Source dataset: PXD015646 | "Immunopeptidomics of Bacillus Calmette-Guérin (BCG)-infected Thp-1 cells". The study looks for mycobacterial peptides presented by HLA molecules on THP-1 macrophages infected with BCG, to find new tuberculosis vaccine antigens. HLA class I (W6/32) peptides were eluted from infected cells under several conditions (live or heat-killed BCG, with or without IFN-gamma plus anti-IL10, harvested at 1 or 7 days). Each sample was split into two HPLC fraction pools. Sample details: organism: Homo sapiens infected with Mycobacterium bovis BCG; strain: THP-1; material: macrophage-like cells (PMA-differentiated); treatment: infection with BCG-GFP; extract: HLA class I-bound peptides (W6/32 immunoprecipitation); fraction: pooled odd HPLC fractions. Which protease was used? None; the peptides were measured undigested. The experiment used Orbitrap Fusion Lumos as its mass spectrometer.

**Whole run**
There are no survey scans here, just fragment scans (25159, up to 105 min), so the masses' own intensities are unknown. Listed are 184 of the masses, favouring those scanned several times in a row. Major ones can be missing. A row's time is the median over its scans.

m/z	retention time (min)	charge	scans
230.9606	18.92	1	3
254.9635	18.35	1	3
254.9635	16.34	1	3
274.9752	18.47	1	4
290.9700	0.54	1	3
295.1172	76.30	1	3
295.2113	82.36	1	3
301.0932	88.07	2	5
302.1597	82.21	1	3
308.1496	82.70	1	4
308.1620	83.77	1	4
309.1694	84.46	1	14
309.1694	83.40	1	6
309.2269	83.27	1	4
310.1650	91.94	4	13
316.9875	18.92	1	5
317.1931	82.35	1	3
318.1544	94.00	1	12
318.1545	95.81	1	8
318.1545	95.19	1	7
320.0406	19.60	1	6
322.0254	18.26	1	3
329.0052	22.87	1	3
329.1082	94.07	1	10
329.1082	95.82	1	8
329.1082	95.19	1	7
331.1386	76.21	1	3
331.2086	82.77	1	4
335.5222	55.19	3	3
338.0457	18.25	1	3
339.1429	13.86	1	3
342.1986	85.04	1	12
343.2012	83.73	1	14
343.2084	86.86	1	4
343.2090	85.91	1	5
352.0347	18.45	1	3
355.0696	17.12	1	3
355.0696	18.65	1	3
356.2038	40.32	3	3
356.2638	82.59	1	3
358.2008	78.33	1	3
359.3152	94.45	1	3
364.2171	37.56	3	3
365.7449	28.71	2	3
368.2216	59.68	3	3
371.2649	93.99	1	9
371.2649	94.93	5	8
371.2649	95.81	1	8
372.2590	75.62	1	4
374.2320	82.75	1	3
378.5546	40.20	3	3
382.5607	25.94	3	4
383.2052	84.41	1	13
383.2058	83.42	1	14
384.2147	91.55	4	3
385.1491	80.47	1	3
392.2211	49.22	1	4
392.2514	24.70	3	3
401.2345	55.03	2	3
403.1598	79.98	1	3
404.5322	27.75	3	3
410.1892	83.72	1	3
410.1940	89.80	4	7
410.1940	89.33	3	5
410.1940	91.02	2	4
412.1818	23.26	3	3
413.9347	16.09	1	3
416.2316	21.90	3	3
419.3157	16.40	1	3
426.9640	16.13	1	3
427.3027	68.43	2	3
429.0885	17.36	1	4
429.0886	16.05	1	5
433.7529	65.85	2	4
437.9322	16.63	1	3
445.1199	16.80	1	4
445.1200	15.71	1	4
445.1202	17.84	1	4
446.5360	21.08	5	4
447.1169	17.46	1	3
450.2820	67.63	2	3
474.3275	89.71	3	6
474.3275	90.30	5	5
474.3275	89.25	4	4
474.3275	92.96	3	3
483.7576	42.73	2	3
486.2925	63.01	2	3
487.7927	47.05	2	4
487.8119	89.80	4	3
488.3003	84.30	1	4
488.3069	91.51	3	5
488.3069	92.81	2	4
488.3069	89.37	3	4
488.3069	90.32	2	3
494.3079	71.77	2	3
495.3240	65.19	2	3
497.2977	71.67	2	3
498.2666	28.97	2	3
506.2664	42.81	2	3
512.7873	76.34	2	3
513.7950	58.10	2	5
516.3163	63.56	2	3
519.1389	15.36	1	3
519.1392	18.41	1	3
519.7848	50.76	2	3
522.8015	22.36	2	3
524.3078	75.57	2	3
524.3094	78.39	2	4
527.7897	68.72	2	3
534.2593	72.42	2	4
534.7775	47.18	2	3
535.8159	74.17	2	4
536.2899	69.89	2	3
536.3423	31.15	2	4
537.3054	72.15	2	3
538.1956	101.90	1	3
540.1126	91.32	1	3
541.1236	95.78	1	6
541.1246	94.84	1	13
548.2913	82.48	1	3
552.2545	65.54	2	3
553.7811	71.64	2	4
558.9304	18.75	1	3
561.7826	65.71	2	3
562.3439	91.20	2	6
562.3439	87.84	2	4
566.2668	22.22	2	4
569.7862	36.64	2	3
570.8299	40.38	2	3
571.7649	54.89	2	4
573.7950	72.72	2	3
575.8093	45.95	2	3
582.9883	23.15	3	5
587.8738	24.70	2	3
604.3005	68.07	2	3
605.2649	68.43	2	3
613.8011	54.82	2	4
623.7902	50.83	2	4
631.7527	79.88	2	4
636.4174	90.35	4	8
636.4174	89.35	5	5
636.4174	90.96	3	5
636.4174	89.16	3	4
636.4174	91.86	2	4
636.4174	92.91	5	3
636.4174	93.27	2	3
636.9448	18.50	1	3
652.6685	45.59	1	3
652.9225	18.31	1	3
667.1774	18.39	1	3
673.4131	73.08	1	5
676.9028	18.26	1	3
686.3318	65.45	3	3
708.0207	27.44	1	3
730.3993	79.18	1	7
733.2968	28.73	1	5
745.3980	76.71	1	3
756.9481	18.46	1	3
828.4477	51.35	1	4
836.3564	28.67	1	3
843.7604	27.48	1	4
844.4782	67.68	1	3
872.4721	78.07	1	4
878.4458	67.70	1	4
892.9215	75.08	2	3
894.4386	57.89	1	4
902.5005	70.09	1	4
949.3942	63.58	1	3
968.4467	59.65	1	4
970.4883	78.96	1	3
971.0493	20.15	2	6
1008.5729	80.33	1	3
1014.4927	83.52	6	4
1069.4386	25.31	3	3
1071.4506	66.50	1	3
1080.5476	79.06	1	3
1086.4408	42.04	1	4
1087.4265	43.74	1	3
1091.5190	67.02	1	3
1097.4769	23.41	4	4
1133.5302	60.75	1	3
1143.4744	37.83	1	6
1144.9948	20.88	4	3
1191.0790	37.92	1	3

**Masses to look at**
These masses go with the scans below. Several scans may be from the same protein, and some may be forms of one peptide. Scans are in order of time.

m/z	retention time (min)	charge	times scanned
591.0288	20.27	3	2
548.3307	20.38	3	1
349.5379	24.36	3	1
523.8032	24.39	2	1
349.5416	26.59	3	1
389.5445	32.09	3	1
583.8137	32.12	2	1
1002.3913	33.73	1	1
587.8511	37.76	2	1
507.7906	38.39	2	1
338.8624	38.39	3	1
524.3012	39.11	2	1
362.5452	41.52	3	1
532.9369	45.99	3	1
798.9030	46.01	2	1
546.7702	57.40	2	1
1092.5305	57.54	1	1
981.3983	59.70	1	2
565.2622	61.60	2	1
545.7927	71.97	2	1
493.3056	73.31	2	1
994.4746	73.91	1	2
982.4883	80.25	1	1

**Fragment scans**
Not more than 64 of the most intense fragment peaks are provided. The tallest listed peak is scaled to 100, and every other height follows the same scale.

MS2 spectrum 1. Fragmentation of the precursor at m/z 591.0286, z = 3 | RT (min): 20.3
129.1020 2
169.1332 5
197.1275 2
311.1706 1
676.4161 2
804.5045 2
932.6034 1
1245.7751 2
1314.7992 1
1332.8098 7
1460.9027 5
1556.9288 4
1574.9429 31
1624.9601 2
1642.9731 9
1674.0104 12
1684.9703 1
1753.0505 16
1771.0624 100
Top hit: PVNKSGGKAKKKKWSK, 99%
Source protein: Small ribosomal subunit protein eS25 (RPS25, P62851, Homo sapiens)
Identified fragments: 129.10 = y1-H2O+ | 169.13 = a2+ | 197.13 = b2+ | 311.17 = b3+ | 676.42 = y5+ | 804.50 = y6+ | 932.60 = y7+ | 1245.78 = y11+ | 1314.80 = y12-H2O+ | 1332.81 = y12+ | 1460.90 = y13+ | 1556.93 = y14-H2O+ | 1574.94 = y14+ | 1624.96 = b15+ | 1674.01 = y15+ | 1771.06 = precursor+

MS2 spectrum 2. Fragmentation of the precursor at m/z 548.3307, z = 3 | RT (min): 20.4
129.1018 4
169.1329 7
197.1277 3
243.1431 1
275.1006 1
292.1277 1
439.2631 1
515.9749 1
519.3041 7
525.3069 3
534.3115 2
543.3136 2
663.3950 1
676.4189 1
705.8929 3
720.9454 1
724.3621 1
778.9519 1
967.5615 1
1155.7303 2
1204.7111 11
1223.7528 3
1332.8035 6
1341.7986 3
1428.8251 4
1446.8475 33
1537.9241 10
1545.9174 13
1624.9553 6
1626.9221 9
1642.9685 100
Against scan 1, the neutral mass is about 128.09 Da lighter. Shared peaks include that scan's b2+. Moved by the same mass: scan 1's y12+ to 1204.71 (y11+ here), y13+ to 1332.80 (y12+ here), y14+ to 1446.85 (y13+ here), y15+ to 1545.92 (y14+ here).
Top hit: PVNKSGGKAKKKKWS, 99%
Source protein: Small ribosomal subunit protein eS25 (RPS25, P62851, Homo sapiens)
Identified fragments: 169.13 = a2+ | 197.13 = b2+ | 243.14 = GGK internal | 292.13 = y2+ | 439.26 = b4+ | 515.97 = y14+++ | 967.56 = b10+ | 1204.71 = y11+ | 1223.75 = b12+ | 1332.80 = y12+ | 1428.83 = y13-H2O+ | 1446.85 = y13+ | 1537.92 = b14+ | 1545.92 = y14+ | 1642.97 = precursor+

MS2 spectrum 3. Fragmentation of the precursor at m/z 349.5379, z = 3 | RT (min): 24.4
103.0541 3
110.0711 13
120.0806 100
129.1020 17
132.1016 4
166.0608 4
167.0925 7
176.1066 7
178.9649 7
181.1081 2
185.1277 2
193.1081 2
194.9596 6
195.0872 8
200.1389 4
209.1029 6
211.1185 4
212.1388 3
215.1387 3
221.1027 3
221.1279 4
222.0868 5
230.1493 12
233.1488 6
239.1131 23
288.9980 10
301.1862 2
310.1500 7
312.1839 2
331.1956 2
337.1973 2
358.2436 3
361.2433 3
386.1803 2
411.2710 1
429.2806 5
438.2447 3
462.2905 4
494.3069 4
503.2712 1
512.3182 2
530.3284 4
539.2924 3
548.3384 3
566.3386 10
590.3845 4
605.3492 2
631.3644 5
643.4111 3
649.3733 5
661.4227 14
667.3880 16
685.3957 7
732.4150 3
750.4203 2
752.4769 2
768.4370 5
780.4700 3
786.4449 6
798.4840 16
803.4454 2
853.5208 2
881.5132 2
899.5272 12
Top hit: FTHAKTKTL, 99%
Source protein: Guanylate-binding protein 4 (GBP4, Q96PP9, Homo sapiens) (or a close relative)
Identified fragments: 110.07 = immonium H | 120.08 = immonium F | 132.10 = y1+ | 181.11 = HA-CO internal | 200.14 = AK internal | 209.10 = HA internal | 211.12 = TH-CO internal | 212.14 = KT-H2O internal | 215.14 = y2-H2O+ | 221.10 = TH-H2O internal | 221.13 = a2+ | 230.15 = KT internal | 233.15 = y2+ | 239.11 = TH internal | 301.19 = AKT internal | 310.15 = THA internal | 331.20 = TKT internal | 337.20 = HAK internal | 358.24 = KTK internal | 361.24 = y3+ | 386.18 = b3+ | 429.28 = AKTK internal | 438.24 = THAK internal | 462.29 = y4+ | 590.38 = y5+ | 643.41 = y6-H2O+ | 661.42 = y6+ | 780.47 = y7-H2O+ | 798.48 = y7+ | 881.51 = y8-H2O+ | 899.53 = y8+

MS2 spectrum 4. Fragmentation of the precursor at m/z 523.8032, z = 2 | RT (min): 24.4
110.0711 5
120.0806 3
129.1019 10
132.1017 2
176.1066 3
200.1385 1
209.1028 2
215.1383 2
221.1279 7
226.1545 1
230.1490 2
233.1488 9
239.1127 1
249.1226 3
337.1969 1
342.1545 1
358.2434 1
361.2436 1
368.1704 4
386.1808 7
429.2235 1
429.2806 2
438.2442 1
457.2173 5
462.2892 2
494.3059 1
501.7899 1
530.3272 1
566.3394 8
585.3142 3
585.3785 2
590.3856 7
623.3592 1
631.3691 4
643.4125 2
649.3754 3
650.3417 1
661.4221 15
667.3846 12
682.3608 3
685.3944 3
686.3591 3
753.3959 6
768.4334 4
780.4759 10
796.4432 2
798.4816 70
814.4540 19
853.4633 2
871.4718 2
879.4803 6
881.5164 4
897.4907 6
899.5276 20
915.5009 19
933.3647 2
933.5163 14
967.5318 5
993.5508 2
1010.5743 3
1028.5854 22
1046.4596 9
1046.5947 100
The same neutral mass as scan 3, at another charge and at about the same time. Shared peaks include scan 3's y1+, y2+, y3+, y4+, y5+, y6+, y7+ and y8+.
Top hit: FTHAKTKTL, 99%
Source protein: Guanylate-binding protein 4 (GBP4, Q96PP9, Homo sapiens) (or a close relative)
Identified fragments: 110.07 = immonium H | 120.08 = immonium F | 132.10 = y1+ | 200.14 = AK internal | 209.10 = HA internal | 215.14 = y2-H2O+ | 221.13 = a2+ | 230.15 = KT internal | 233.15 = y2+ | 239.11 = TH internal | 249.12 = b2+ | 337.20 = HAK internal | 358.24 = KTK internal | 361.24 = y3+ | 368.17 = b3-H2O+ | 386.18 = b3+ | 429.22 = a4+ | 429.28 = AKTK internal | 438.24 = THAK internal | 457.22 = b4+ | 462.29 = y4+ | 585.31 = b5+ | 590.39 = y5+ | 643.41 = y6-H2O+ | 661.42 = y6+ | 686.36 = b6+ | 780.48 = y7-H2O+ | 796.44 = b7-H2O+ | 798.48 = y7+ | 814.45 = b7+ | 881.52 = y8-H2O+ | 897.49 = b8-H2O+ | 899.53 = y8+ | 915.50 = b8+ | 1046.59 = precursor+

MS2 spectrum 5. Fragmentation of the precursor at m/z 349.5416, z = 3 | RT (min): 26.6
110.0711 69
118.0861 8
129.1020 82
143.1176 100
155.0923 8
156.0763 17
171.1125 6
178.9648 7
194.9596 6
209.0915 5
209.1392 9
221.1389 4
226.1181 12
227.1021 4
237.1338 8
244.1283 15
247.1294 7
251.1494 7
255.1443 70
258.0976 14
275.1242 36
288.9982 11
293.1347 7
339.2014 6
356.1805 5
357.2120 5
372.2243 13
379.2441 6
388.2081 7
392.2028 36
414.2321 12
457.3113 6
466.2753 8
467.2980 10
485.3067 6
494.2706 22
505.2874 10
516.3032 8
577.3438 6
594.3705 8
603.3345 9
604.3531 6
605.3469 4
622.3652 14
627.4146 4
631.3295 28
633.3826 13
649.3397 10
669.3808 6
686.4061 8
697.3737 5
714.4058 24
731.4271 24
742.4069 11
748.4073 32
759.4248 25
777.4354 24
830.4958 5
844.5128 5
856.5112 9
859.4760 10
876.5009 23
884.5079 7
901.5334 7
Top hit: KDAVKHLHV, 60%; or GLKDKIHHV, 30%
More than one peptide fits the precursor and some of the fragments.
Identified fragments under the best match: 110.07 = immonium H | 118.09 = y1+ | 226.12 = b2-H2O+ | 227.10 = b2-NH3+ | 237.13 = y2-H2O+ | 244.13 = b2+ | 255.14 = y2+ | 379.24 = KHL internal | 388.21 = HLH internal | 414.23 = b4+ | 505.29 = y4+ | 516.30 = KHLH internal | 633.38 = y5+

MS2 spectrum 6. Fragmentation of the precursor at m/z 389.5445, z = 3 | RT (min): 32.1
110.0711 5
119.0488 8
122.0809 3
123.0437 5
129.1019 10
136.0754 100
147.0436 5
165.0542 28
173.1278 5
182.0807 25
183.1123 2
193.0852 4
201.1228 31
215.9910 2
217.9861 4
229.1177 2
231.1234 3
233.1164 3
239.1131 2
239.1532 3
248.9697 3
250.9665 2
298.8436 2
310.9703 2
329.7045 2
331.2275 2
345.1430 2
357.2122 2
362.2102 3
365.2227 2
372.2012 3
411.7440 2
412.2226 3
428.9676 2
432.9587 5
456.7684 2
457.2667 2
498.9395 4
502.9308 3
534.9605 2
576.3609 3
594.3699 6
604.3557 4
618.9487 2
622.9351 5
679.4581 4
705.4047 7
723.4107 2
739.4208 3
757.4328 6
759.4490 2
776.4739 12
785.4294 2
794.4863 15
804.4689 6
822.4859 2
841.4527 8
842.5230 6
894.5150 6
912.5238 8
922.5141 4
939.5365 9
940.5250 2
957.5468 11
Top hit: DLKKHTVYY, 98%
Source protein: Ubiquitin-protein ligase E3B (UBE3B, Q7Z3V4, Homo sapiens)
Identified fragments: 110.07 = immonium H | 136.08 = immonium Y | 182.08 = y1+ | 201.12 = a2+ | 229.12 = b2+ | 239.11 = HT internal | 345.14 = y2+ | 357.21 = b3+ | 362.21 = b6++ | 411.74 = b7++ | 604.36 = b5-H2O+ | 705.40 = b6-H2O+ | 723.41 = b6+ | 794.49 = a7+ | 804.47 = b7-H2O+ | 822.49 = b7+

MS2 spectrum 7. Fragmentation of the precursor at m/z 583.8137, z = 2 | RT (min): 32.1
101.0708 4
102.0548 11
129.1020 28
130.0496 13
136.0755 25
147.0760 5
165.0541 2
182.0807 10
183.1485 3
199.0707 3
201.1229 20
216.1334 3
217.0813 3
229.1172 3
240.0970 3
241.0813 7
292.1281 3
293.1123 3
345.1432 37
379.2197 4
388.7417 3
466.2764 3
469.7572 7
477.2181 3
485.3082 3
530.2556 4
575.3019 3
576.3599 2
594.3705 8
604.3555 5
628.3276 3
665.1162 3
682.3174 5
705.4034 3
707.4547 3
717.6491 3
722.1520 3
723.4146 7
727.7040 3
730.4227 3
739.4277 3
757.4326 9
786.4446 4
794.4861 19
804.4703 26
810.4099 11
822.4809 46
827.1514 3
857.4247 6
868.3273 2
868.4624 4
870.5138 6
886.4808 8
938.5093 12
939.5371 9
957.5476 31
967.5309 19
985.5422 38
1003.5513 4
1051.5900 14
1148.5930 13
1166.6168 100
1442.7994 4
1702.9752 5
The same neutral mass as scan 6, at another charge and at about the same time. Recurring here: that scan's b2+, b6+, b7+, y1+ and y2+.
Top hit: DLKKHTVYY, 99%
Source protein: Ubiquitin-protein ligase E3B (UBE3B, Q7Z3V4, Homo sapiens)
Identified fragments: 136.08 = immonium Y | 182.08 = y1+ | 201.12 = a2+ | 229.12 = b2+ | 345.14 = y2+ | 466.28 = KHTV internal | 469.76 = y7++ | 485.31 = b4+ | 575.30 = precursor-NH3++ | 604.36 = b5-H2O+ | 682.32 = y5+ | 705.40 = b6-H2O+ | 723.41 = b6+ | 794.49 = a7+ | 804.47 = b7-H2O+ | 810.41 = y6+ | 822.48 = b7+ | 938.51 = y7+ | 957.55 = a8+ | 967.53 = b8-H2O+ | 985.54 = b8+ | 1051.59 = y8+ | 1166.62 = precursor+

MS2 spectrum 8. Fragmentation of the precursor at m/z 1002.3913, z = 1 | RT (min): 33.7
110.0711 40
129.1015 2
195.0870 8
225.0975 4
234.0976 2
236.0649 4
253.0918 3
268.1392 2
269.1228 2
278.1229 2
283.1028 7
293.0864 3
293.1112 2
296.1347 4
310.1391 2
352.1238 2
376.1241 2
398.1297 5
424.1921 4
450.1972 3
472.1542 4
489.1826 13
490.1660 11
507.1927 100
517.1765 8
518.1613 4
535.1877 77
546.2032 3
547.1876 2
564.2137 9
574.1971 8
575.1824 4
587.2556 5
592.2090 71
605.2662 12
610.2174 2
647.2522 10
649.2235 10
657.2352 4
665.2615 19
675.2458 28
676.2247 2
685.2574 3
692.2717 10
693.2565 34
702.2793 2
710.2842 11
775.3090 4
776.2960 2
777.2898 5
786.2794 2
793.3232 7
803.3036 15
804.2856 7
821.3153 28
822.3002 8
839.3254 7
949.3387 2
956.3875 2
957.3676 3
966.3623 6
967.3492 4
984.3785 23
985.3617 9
Top hit: [Gln->pyro-Glu]-QGNDHGTQY, 99%
Source protein: Mitochondrial peptide methionine sulfoxide reductase (MSRA, Q9UJ68, Homo sapiens)
Identified fragments: 110.07 = immonium H | 195.09 = HG internal | 225.10 = DH-CO internal | 253.09 = DH internal | 278.12 = HGT-H2O internal | 283.10 = b3+ | 296.13 = HGT internal | 310.14 = y2+ | 398.13 = b4+ | 424.19 = HGTQ internal | 450.20 = y4-H2O+ | 507.19 = a5+ | 517.18 = b5-H2O+ | 518.16 = b5-NH3+ | 535.19 = b5+ | 564.21 = a6+ | 574.20 = b6-H2O+ | 575.18 = b6-NH3+ | 587.26 = y5-H2O+ | 592.21 = b6+ | 605.27 = y5+ | 665.26 = a7+ | 675.25 = b7-H2O+ | 676.22 = b7-NH3+ | 693.26 = b7+ | 702.28 = y6-H2O+ | 793.32 = a8+ | 803.30 = b8-H2O+ | 804.29 = b8-NH3+ | 821.32 = b8+ | 984.38 = precursor-H2O+ | 985.36 = precursor-NH3+

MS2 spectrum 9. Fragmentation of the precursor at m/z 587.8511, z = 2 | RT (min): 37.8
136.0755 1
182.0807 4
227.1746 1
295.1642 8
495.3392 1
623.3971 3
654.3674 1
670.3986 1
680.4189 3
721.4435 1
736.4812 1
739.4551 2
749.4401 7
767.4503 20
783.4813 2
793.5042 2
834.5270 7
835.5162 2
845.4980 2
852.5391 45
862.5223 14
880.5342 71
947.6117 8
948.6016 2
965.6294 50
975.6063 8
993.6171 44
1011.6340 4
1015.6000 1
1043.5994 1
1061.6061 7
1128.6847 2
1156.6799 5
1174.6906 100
Top hit: LPRKQGSILY, 99%
Source protein: ATP-dependent DNA/RNA helicase DHX36 (DHX36, Q9H2U1, Homo sapiens)
Identified fragments: 136.08 = immonium Y | 182.08 = y1+ | 227.17 = IL internal | 295.16 = y2+ | 495.34 = b4+ | 623.40 = b5+ | 654.37 = PRKQGS internal | 680.42 = b6+ | 739.46 = a7+ | 749.44 = b7-H2O+ | 767.45 = b7+ | 852.54 = a8+ | 862.52 = b8-H2O+ | 880.53 = b8+ | 965.63 = a9+ | 975.61 = b9-H2O+ | 993.62 = b9+ | 1043.60 = y9-H2O+ | 1061.61 = y9+ | 1174.69 = precursor+

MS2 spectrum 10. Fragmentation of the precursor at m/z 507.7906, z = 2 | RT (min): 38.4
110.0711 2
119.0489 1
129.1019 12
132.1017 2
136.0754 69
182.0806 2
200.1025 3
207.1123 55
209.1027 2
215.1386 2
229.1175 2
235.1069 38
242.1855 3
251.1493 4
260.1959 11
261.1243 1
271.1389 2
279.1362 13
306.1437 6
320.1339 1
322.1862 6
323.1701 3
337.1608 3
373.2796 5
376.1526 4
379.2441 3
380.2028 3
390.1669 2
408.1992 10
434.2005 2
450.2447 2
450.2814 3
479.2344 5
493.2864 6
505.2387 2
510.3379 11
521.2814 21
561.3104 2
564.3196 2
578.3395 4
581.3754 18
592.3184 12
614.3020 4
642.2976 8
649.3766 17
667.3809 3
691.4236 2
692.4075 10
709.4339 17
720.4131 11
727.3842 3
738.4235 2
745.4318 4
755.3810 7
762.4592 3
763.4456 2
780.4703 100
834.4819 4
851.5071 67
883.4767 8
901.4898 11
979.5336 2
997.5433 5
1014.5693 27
Top hit: YAAQAHLKL, 99%
Source protein: Nuclear autoantigenic sperm protein (NASP, P49321, Homo sapiens)
Identified fragments: 110.07 = immonium H | 132.10 = y1+ | 136.08 = immonium Y | 200.10 = AQ internal | 207.11 = a2+ | 209.10 = AH internal | 235.11 = b2+ | 242.19 = y2-H2O+ | 251.15 = HL internal | 260.20 = y2+ | 271.14 = AAQ internal | 306.14 = b3+ | 322.19 = AHL internal | 337.16 = QAH internal | 373.28 = y3+ | 379.24 = HLK internal | 408.20 = AQAH internal | 434.20 = b4+ | 450.24 = QAHL internal | 450.28 = AHLK internal | 505.24 = b5+ | 510.34 = y4+ | 581.38 = y5+ | 614.30 = a6+ | 642.30 = b6+ | 692.41 = y6-NH3+ | 709.43 = y6+ | 727.38 = a7+ | 755.38 = b7+ | 763.45 = y7-NH3+ | 780.47 = y7+ | 834.48 = y8-NH3+ | 851.51 = y8+ | 883.48 = b8+ | 1014.57 = precursor+

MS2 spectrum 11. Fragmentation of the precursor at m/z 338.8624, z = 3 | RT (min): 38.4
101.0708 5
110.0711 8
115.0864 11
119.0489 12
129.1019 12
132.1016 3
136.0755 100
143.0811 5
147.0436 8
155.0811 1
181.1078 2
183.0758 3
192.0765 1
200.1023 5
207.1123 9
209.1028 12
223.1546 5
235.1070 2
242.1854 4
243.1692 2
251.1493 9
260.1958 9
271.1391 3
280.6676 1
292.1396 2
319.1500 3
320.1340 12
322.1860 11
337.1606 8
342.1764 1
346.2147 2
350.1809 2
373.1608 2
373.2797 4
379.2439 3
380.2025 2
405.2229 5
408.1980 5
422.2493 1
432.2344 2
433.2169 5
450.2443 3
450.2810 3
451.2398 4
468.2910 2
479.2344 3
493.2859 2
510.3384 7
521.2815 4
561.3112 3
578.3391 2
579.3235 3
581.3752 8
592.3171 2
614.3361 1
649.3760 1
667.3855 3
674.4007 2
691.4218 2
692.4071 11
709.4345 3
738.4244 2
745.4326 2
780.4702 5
Same neutral mass as scan 10, in a different charge state and at about the same time. Recurring here: scan 10's b2+, y1+, y2+, y3+, y4+, y5+, y6+ and y7+.
Top hit: YAAQAHLKL, 99%
Source protein: Nuclear autoantigenic sperm protein (NASP, P49321, Homo sapiens)
Identified fragments: 101.07 = immonium Q | 110.07 = immonium H | 115.09 = AA-CO internal | 132.10 = y1+ | 136.08 = immonium Y | 143.08 = AA internal | 181.11 = AH-CO internal | 200.10 = AQ internal | 207.11 = a2+ | 209.10 = AH internal | 223.15 = HL-CO internal | 235.11 = b2+ | 242.19 = y2-H2O+ | 243.17 = y2-NH3+ | 251.15 = HL internal | 260.20 = y2+ | 271.14 = AAQ internal | 322.19 = AHL internal | 337.16 = QAH internal | 342.18 = AAQA internal | 373.28 = y3+ | 379.24 = HLK internal | 408.20 = AQAH internal | 450.24 = QAHL internal | 450.28 = AHLK internal | 510.34 = y4+ | 581.38 = y5+ | 692.41 = y6-NH3+ | 709.43 = y6+ | 780.47 = y7+

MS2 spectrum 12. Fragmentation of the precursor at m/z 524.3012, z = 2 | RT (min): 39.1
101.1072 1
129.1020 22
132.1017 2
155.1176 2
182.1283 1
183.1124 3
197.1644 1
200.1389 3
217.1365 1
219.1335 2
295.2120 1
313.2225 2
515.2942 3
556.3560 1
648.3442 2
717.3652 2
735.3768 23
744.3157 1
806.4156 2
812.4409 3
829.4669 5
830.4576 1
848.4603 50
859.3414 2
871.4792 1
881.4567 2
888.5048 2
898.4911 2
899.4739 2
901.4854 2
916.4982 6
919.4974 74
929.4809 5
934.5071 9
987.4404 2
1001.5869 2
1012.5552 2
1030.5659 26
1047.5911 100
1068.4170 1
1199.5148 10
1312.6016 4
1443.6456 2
Top hit: KAISRWSSL, 99%
Source protein: T-complex protein 1 subunit gamma (CCT3, P49368, Homo sapiens)
Identified fragments: 101.11 = a1+ | 132.10 = y1+ | 182.13 = b2-H2O+ | 183.11 = b2-NH3+ | 200.14 = b2+ | 219.13 = y2+ | 295.21 = b3-H2O+ | 313.22 = b3+ | 515.29 = precursor-H2O++ | 556.36 = b5+ | 648.34 = y5+ | 717.37 = y6-H2O+ | 735.38 = y6+ | 812.44 = b7-NH3+ | 829.47 = b7+ | 830.46 = y7-H2O+ | 848.46 = y7+ | 888.50 = a8+ | 898.49 = b8-H2O+ | 899.47 = b8-NH3+ | 901.49 = y8-H2O+ | 916.50 = b8+ | 919.50 = y8+ | 1047.59 = precursor+

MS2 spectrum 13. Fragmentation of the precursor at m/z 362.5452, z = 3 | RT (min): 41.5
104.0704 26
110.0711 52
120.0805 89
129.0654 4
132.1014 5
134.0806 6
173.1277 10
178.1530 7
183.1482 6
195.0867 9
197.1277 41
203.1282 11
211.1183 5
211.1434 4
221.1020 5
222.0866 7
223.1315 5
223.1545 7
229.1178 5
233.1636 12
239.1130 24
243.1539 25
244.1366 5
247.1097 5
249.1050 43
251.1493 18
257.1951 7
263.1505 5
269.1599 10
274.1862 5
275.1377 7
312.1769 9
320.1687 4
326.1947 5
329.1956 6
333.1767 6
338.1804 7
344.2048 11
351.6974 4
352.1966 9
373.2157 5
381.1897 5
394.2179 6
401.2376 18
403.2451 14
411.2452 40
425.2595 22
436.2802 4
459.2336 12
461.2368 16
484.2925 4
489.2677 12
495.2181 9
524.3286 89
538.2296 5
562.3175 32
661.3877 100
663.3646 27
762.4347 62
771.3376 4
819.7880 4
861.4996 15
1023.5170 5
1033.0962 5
Top hit: [Gln->pyro-Glu]-QLVTHLHRV, 99%
Source protein: Class E basic helix-loop-helix protein 40 (BHLHE40, O14503, Homo sapiens)
Identified fragments: 110.07 = immonium H | 197.13 = a2+ | 211.12 = TH-CO internal | 221.10 = TH-H2O internal | 223.15 = HL-CO internal | 239.11 = TH internal | 251.15 = HL internal | 274.19 = y2+ | 320.17 = VTH-H2O internal | 338.18 = VTH internal | 352.20 = THL internal | 394.22 = y3-NH3+ | 411.25 = y3+ | 524.33 = y4+ | 661.39 = y5+ | 762.43 = y6+ | 861.50 = y7+

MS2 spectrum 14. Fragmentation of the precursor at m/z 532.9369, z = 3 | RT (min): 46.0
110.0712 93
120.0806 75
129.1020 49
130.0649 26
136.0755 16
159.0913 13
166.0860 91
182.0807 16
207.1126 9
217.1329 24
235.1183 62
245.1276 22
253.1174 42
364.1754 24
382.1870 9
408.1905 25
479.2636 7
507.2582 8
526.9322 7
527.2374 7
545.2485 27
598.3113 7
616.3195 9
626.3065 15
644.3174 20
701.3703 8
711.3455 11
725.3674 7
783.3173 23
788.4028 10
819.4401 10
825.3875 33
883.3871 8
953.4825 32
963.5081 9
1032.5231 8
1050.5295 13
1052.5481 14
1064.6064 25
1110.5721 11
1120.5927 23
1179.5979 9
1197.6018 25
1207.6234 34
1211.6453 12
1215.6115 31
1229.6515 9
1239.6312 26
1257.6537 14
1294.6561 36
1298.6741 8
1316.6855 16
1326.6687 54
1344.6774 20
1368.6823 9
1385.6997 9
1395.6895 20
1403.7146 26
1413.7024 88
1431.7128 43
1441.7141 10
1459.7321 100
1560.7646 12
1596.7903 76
Top hit: HPFYVKNKGWSSF, 99%
Source protein: HMG box-containing protein 1 (HBP1, O60381, Homo sapiens)
Identified fragments: 110.07 = immonium H | 120.08 = immonium F | 136.08 = immonium Y | 159.09 = immonium W | 166.09 = y1+ | 217.13 = PF-CO internal | 235.12 = b2+ | 245.13 = PF internal | 253.12 = y2+ | 364.18 = b3-H2O+ | 382.19 = b3+ | 408.19 = PFY internal | 507.26 = PFYV internal | 526.93 = precursor-H2O+++ | 527.24 = b4-H2O+ | 545.25 = b4+ | 616.32 = a5+ | 626.31 = b5-H2O+ | 644.32 = b5+ | 711.35 = y6+ | 825.39 = y7+ | 953.48 = y8+ | 1052.55 = y9+ | 1197.60 = y10-H2O+ | 1215.61 = y10+ | 1229.65 = a10+ | 1239.63 = b10-H2O+ | 1257.65 = b10+ | 1316.69 = a11+ | 1326.67 = b11-H2O+ | 1344.68 = b11+ | 1403.71 = a12+ | 1413.70 = b12-H2O+ | 1431.71 = b12+ | 1441.71 = y12-H2O+ | 1459.73 = y12+ | 1596.79 = precursor+

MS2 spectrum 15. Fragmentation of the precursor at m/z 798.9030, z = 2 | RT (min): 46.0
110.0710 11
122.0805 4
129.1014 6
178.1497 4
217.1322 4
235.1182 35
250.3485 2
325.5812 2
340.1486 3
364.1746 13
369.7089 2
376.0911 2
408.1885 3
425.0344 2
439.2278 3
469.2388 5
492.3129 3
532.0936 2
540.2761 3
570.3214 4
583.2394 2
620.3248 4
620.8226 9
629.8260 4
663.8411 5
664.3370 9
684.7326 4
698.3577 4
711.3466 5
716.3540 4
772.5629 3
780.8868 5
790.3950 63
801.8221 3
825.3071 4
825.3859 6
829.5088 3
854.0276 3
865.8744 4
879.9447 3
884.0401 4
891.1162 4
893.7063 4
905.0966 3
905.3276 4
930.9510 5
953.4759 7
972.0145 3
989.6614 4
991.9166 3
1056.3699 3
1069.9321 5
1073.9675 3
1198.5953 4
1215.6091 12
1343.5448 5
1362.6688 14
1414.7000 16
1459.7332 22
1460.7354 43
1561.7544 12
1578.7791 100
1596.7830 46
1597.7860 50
Same neutral mass as scan 14, in a different charge state and at about the same time. Shared peaks include that scan's b2+, y6+, y7+, y8+, y10+ and y12+.
Top hit: HPFYVKNKGWSSF, 99%
Source protein: HMG box-containing protein 1 (HBP1, O60381, Homo sapiens)
Identified fragments: 110.07 = immonium H | 235.12 = b2+ | 340.15 = y3+ | 364.17 = b3-H2O+ | 408.19 = PFY internal | 620.32 = b10-H2O++ | 620.82 = b10-NH3++ | 663.84 = b11-H2O++ | 664.34 = b11-NH3++ | 711.35 = y6+ | 716.35 = b12++ | 790.40 = precursor-NH3++ | 825.39 = y7+ | 953.48 = y8+ | 1198.60 = y10-NH3+ | 1215.61 = y10+ | 1362.67 = y11+ | 1414.70 = b12-NH3+ | 1459.73 = y12+ | 1596.78 = precursor+ | 1597.79 = precursor+ iso1

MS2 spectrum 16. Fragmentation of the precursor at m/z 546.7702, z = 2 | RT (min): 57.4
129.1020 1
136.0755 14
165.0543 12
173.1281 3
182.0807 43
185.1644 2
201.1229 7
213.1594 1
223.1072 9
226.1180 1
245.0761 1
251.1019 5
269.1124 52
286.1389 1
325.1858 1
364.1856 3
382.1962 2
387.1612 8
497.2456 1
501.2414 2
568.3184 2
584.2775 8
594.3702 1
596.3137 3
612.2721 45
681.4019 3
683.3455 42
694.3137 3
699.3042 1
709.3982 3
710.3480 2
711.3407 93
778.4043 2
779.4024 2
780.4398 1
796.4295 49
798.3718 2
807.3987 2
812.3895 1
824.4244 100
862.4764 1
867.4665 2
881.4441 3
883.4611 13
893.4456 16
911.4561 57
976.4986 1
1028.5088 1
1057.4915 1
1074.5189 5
Top hit: DDRPQVLSY, 99%
Source protein: Cullin-7 (CUL7, Q14999, Homo sapiens)
Identified fragments: 136.08 = immonium Y | 173.13 = LS-CO internal | 182.08 = y1+ | 185.16 = VL-CO internal | 201.12 = LS internal | 213.16 = VL internal | 226.12 = PQ internal | 251.10 = y2-H2O+ | 269.11 = y2+ | 325.19 = PQV internal | 364.19 = y3-H2O+ | 382.20 = y3+ | 387.16 = b3+ | 497.25 = DRPQ internal | 584.28 = a5+ | 612.27 = b5+ | 683.35 = a6+ | 694.31 = b6-NH3+ | 711.34 = b6+ | 796.43 = a7+ | 807.40 = b7-NH3+ | 824.42 = b7+ | 862.48 = y7+ | 883.46 = a8+ | 893.45 = b8-H2O+ | 911.46 = b8+

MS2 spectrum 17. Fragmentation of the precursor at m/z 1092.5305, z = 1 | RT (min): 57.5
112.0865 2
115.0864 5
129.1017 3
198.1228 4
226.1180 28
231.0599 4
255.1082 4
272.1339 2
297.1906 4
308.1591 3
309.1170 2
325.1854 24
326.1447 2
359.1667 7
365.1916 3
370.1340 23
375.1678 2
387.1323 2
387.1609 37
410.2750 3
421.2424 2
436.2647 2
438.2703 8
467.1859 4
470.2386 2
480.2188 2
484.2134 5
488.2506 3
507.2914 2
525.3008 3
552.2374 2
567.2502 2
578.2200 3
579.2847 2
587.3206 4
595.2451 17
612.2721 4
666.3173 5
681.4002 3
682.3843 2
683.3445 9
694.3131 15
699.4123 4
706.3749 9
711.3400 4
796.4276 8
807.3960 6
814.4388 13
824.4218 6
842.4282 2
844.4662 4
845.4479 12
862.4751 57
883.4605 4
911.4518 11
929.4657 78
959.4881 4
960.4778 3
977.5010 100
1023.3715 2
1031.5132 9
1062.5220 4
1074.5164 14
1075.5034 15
The same neutral mass as scan 16, at another charge and at about the same time. Shared peaks include scan 16's b3+, b5+, b6+, b7+, b8+ and y7+.
Top hit: DDRPQVLSY, 99%
Source protein: Cullin-7 (CUL7, Q14999, Homo sapiens)
Identified fragments: 112.09 = immonium R-NH3 | 198.12 = PQ-CO internal | 226.12 = PQ internal | 231.06 = b2+ | 272.13 = DR internal | 325.19 = PQV internal | 359.17 = a3+ | 387.16 = b3+ | 438.27 = PQVL internal | 467.19 = b4-NH3+ | 484.21 = b4+ | 525.30 = PQVLS internal | 595.25 = b5-NH3+ | 612.27 = b5+ | 683.34 = a6+ | 694.31 = b6-NH3+ | 706.37 = y6+ | 711.34 = b6+ | 796.43 = a7+ | 807.40 = b7-NH3+ | 824.42 = b7+ | 844.47 = y7-H2O+ | 845.45 = y7-NH3+ | 862.48 = y7+ | 883.46 = a8+ | 911.45 = b8+ | 959.49 = y8-H2O+ | 960.48 = y8-NH3+ | 977.50 = y8+ | 1074.52 = precursor-H2O+ | 1075.50 = precursor-NH3+

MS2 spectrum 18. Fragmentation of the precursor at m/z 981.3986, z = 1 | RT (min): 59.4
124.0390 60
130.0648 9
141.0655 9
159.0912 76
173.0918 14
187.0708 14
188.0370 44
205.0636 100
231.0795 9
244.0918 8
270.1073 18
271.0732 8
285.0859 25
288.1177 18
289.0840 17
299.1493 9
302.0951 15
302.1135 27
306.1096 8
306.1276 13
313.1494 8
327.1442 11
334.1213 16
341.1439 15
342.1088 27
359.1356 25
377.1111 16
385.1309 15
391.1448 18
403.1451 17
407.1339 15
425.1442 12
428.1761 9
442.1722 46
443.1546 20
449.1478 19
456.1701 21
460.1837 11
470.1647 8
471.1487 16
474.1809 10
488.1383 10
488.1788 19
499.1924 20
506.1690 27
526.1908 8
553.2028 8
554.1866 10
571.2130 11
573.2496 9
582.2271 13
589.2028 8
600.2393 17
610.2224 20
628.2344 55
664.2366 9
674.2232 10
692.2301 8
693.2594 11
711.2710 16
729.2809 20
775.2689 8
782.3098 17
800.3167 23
Top hit: GM[Oxidation]WDGETAV, 99%
Source protein: Complement C2 (C2, P06681, Homo sapiens)
Identified fragments: 141.07 = b2-CH4SO+ | 159.09 = immonium W | 205.06 = b2+ | 270.11 = GET-H2O internal | 288.12 = GET internal | 327.14 = b3-CH4SO+ | 359.14 = WDG internal | 391.14 = b3+ | 403.15 = DGET internal | 442.17 = b4-CH4SO+ | 449.15 = M[Oxidation]WD internal | 488.18 = WDGE internal | 499.19 = b5-CH4SO+ | 506.17 = b4+ | 573.25 = y6-H2O+ | 628.23 = b6-CH4SO+ | 664.24 = a6+ | 674.22 = b6-H2O+ | 692.23 = b6+ | 729.28 = b7-CH4SO+ | 775.27 = b7-H2O+ | 800.32 = b8-CH4SO+

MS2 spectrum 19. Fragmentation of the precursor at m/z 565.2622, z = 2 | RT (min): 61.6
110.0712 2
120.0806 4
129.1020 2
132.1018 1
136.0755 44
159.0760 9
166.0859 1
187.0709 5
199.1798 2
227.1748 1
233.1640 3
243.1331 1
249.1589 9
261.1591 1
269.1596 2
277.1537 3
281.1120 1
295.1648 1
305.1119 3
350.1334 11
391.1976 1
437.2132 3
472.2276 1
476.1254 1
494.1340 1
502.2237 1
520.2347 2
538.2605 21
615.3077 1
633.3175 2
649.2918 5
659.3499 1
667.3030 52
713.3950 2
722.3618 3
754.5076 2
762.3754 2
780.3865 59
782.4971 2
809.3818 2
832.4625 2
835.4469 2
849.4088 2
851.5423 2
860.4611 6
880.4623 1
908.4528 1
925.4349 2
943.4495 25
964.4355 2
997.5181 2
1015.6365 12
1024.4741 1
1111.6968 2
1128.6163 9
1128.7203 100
Top hit: DAYLETRDF, 99%
Source protein: Sphingomyelin phosphodiesterase 2 (SMPD2, O60906, Homo sapiens)
Identified fragments: 120.08 = immonium F | 136.08 = immonium Y | 159.08 = a2+ | 166.09 = y1+ | 187.07 = b2+ | 243.13 = LE internal | 249.16 = YL-CO internal | 277.15 = YL internal | 281.11 = y2+ | 350.13 = b3+ | 437.21 = y3+ | 472.23 = y7++ | 502.22 = ETRD internal | 538.26 = y4+ | 649.29 = y5-H2O+ | 667.30 = y5+ | 762.38 = y6-H2O+ | 780.39 = y6+ | 849.41 = b7+ | 925.43 = y7-H2O+ | 943.45 = y7+ | 964.44 = b8+

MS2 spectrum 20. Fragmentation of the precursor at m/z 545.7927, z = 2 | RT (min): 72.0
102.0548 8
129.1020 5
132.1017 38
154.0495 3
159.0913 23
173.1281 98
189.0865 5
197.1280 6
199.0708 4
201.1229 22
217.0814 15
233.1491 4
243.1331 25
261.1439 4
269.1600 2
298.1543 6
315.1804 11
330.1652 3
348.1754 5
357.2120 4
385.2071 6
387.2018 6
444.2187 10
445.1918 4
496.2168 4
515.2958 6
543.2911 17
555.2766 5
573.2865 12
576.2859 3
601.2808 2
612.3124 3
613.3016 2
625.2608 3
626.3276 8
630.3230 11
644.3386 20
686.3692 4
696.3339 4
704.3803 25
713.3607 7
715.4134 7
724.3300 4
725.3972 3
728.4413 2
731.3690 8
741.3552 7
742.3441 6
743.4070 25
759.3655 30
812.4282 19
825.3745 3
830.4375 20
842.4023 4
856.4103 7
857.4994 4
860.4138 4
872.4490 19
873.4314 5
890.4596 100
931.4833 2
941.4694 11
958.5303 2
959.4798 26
Top hit: SLWKEVSEL, 99%
Source protein: Heat shock factor protein 2 (HSF2, Q03933, Homo sapiens)
Identified fragments: 102.05 = immonium E | 132.10 = y1+ | 159.09 = immonium W | 173.13 = a2+ | 189.09 = SE-CO internal | 199.07 = SE-H2O internal | 201.12 = b2+ | 217.08 = SE internal | 243.13 = y2-H2O+ | 261.14 = y2+ | 315.18 = WK internal | 330.17 = y3-H2O+ | 348.18 = y3+ | 357.21 = KEV internal | 387.20 = b3+ | 445.19 = EVSE internal | 515.30 = b4+ | 543.29 = WKEV internal | 576.29 = y5+ | 626.33 = b5-H2O+ | 644.34 = b5+ | 686.37 = y6-H2O+ | 704.38 = y6+ | 715.41 = a6+ | 725.40 = b6-H2O+ | 743.41 = b6+ | 812.43 = b7-H2O+ | 830.44 = b7+ | 872.45 = y7-H2O+ | 873.43 = y7-NH3+ | 890.46 = y7+ | 931.48 = a8+ | 941.47 = b8-H2O+ | 959.48 = b8+

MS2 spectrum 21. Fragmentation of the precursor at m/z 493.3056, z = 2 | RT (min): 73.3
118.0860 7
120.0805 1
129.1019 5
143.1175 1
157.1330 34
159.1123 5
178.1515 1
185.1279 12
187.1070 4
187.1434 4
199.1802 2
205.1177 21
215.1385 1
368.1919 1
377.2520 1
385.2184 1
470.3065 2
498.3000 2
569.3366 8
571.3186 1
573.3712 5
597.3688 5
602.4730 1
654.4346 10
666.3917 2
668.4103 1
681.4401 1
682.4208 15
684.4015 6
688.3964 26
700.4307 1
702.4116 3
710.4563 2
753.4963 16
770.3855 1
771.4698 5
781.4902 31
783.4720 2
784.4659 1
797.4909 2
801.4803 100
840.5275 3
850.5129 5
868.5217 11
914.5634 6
Top hit: ALLDRIVSV, 99%
Source protein: Nuclear pore complex protein Nup205 (NUP205, Q92621, Homo sapiens)
Identified fragments: 118.09 = y1+ | 157.13 = a2+ | 185.13 = b2+ | 187.11 = y2-H2O+ | 205.12 = y2+ | 385.22 = LDR internal | 498.30 = LLDR internal | 569.34 = b5+ | 573.37 = y5+ | 682.42 = b6+ | 688.40 = y6+ | 753.50 = a7+ | 781.49 = b7+ | 783.47 = y7-H2O+ | 801.48 = y7+ | 840.53 = a8+ | 850.51 = b8-H2O+ | 868.52 = b8+ | 914.56 = y8+

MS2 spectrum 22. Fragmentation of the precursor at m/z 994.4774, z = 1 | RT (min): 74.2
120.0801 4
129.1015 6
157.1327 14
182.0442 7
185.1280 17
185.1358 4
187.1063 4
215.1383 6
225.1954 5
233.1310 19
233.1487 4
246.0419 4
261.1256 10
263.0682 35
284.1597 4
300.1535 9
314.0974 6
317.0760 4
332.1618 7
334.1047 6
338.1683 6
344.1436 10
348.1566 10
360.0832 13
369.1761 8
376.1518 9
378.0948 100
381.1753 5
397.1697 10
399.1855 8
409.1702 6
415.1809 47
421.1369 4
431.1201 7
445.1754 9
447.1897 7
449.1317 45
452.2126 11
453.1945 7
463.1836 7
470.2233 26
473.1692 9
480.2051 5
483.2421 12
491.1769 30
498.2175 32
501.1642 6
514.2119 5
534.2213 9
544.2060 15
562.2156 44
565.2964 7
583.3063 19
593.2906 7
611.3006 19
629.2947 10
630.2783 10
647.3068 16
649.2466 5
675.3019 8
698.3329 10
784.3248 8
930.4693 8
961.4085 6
Top hit: ALDDM[Oxidation]ISTL, 99%
Source protein: T-complex protein 1 subunit gamma (CCT3, P49368, Homo sapiens)
Identified fragments: 157.13 = a2+ | 185.13 = b2+ | 215.14 = y2-H2O+ | 233.15 = y2+ | 300.15 = b3+ | 344.14 = LDD internal | 348.16 = M[Oxidation]IS internal | 376.15 = DM[Oxidation]I internal | 378.09 = DDM[Oxidation] internal | 397.17 = b4-H2O+ | 415.18 = b4+ | 463.18 = DM[Oxidation]IS internal | 491.18 = LDDM[Oxidation] internal | 498.22 = b5-CH4SO+ | 534.22 = a5+ | 544.21 = b5-H2O+ | 562.22 = b5+ | 611.30 = b6-CH4SO+ | 647.31 = a6+ | 675.30 = b6+ | 698.33 = b7-CH4SO+ | 930.47 = precursor-CH4SO+

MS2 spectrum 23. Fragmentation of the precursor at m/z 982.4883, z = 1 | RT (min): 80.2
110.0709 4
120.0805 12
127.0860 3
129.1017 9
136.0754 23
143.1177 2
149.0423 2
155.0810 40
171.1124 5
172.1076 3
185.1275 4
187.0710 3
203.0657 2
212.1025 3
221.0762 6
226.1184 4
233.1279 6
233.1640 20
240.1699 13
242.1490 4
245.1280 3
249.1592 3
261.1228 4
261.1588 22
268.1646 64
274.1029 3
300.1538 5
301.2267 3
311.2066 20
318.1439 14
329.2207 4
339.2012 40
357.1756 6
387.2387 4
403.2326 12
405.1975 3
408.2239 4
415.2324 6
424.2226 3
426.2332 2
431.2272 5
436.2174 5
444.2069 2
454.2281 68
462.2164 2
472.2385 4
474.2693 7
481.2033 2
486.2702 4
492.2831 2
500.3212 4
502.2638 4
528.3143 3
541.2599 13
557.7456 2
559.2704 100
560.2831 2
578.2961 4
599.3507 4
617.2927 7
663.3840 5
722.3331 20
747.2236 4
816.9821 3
Top hit: FLYPGLADS, 99%
Source protein: Complement C2 (C2, P06681, Homo sapiens)
Identified fragments: 120.08 = immonium F | 136.08 = immonium Y | 203.07 = y2-H2O+ | 221.08 = y2+ | 233.16 = a2+ | 242.15 = GLA internal | 261.16 = b2+ | 268.16 = PGL internal | 274.10 = y3-H2O+ | 300.15 = LAD internal | 318.14 = YPG internal | 339.20 = PGLA internal | 357.18 = GLAD internal | 405.20 = y4+ | 424.22 = b3+ | 431.23 = LYPG internal | 444.21 = y5-H2O+ | 454.23 = PGLAD internal | 462.22 = y5+ | 541.26 = y6-H2O+ | 559.27 = y6+ | 560.28 = b5-H2O+ | 578.30 = b5+ | 722.33 = y7+

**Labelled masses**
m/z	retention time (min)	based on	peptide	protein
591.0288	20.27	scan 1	PVNKSGGKAKKKKWSK	RPS25
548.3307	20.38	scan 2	PVNKSGGKAKKKKWS	RPS25
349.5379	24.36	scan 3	FTHAKTKTL	GBP4 (or a close relative)
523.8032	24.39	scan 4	FTHAKTKTL	GBP4 (or a close relative)
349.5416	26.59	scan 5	KDAVKHLHV (uncertain)	-
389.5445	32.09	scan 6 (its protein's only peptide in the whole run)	DLKKHTVYY	UBE3B (rests on one peptide)
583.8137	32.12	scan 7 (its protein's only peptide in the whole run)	DLKKHTVYY	UBE3B (rests on one peptide)
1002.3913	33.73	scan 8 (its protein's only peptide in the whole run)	[Gln->pyro-Glu]-QGNDHGTQY	MSRA (rests on one peptide)
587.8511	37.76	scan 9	LPRKQGSILY	DHX36
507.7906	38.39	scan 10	YAAQAHLKL	NASP
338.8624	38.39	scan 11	YAAQAHLKL	NASP
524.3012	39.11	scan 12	KAISRWSSL	CCT3
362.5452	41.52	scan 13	[Gln->pyro-Glu]-QLVTHLHRV	BHLHE40
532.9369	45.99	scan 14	HPFYVKNKGWSSF	HBP1
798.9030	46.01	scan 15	HPFYVKNKGWSSF	HBP1
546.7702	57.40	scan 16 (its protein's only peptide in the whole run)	DDRPQVLSY	CUL7 (rests on one peptide)
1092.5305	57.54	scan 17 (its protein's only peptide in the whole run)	DDRPQVLSY	CUL7 (rests on one peptide)
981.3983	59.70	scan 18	GM[Oxidation]WDGETAV	C2
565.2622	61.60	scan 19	DAYLETRDF	SMPD2
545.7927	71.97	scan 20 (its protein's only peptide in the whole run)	SLWKEVSEL	HSF2 (rests on one peptide)
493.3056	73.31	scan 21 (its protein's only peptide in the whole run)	ALLDRIVSV	NUP205 (rests on one peptide)
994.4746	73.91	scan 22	ALDDM[Oxidation]ISTL	CCT3
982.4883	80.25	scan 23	FLYPGLADS	C2

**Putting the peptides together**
- Scans 1 and 2: 2 peptides of Small ribosomal subunit protein eS25 (RPS25, P62851, Homo sapiens). These scans cover residues 22-37 of its 125 residues.
- Scans 12 and 22: 2 peptides of T-complex protein 1 subunit gamma (CCT3, P49368, Homo sapiens). These scans cover residues 129-137 and 163-171 of its 545 residues.
- Scans 18 and 23: 2 peptides of Complement C2 (C2, P06681, Homo sapiens). These scans cover residues 12-20 and 135-143 of its 752 residues.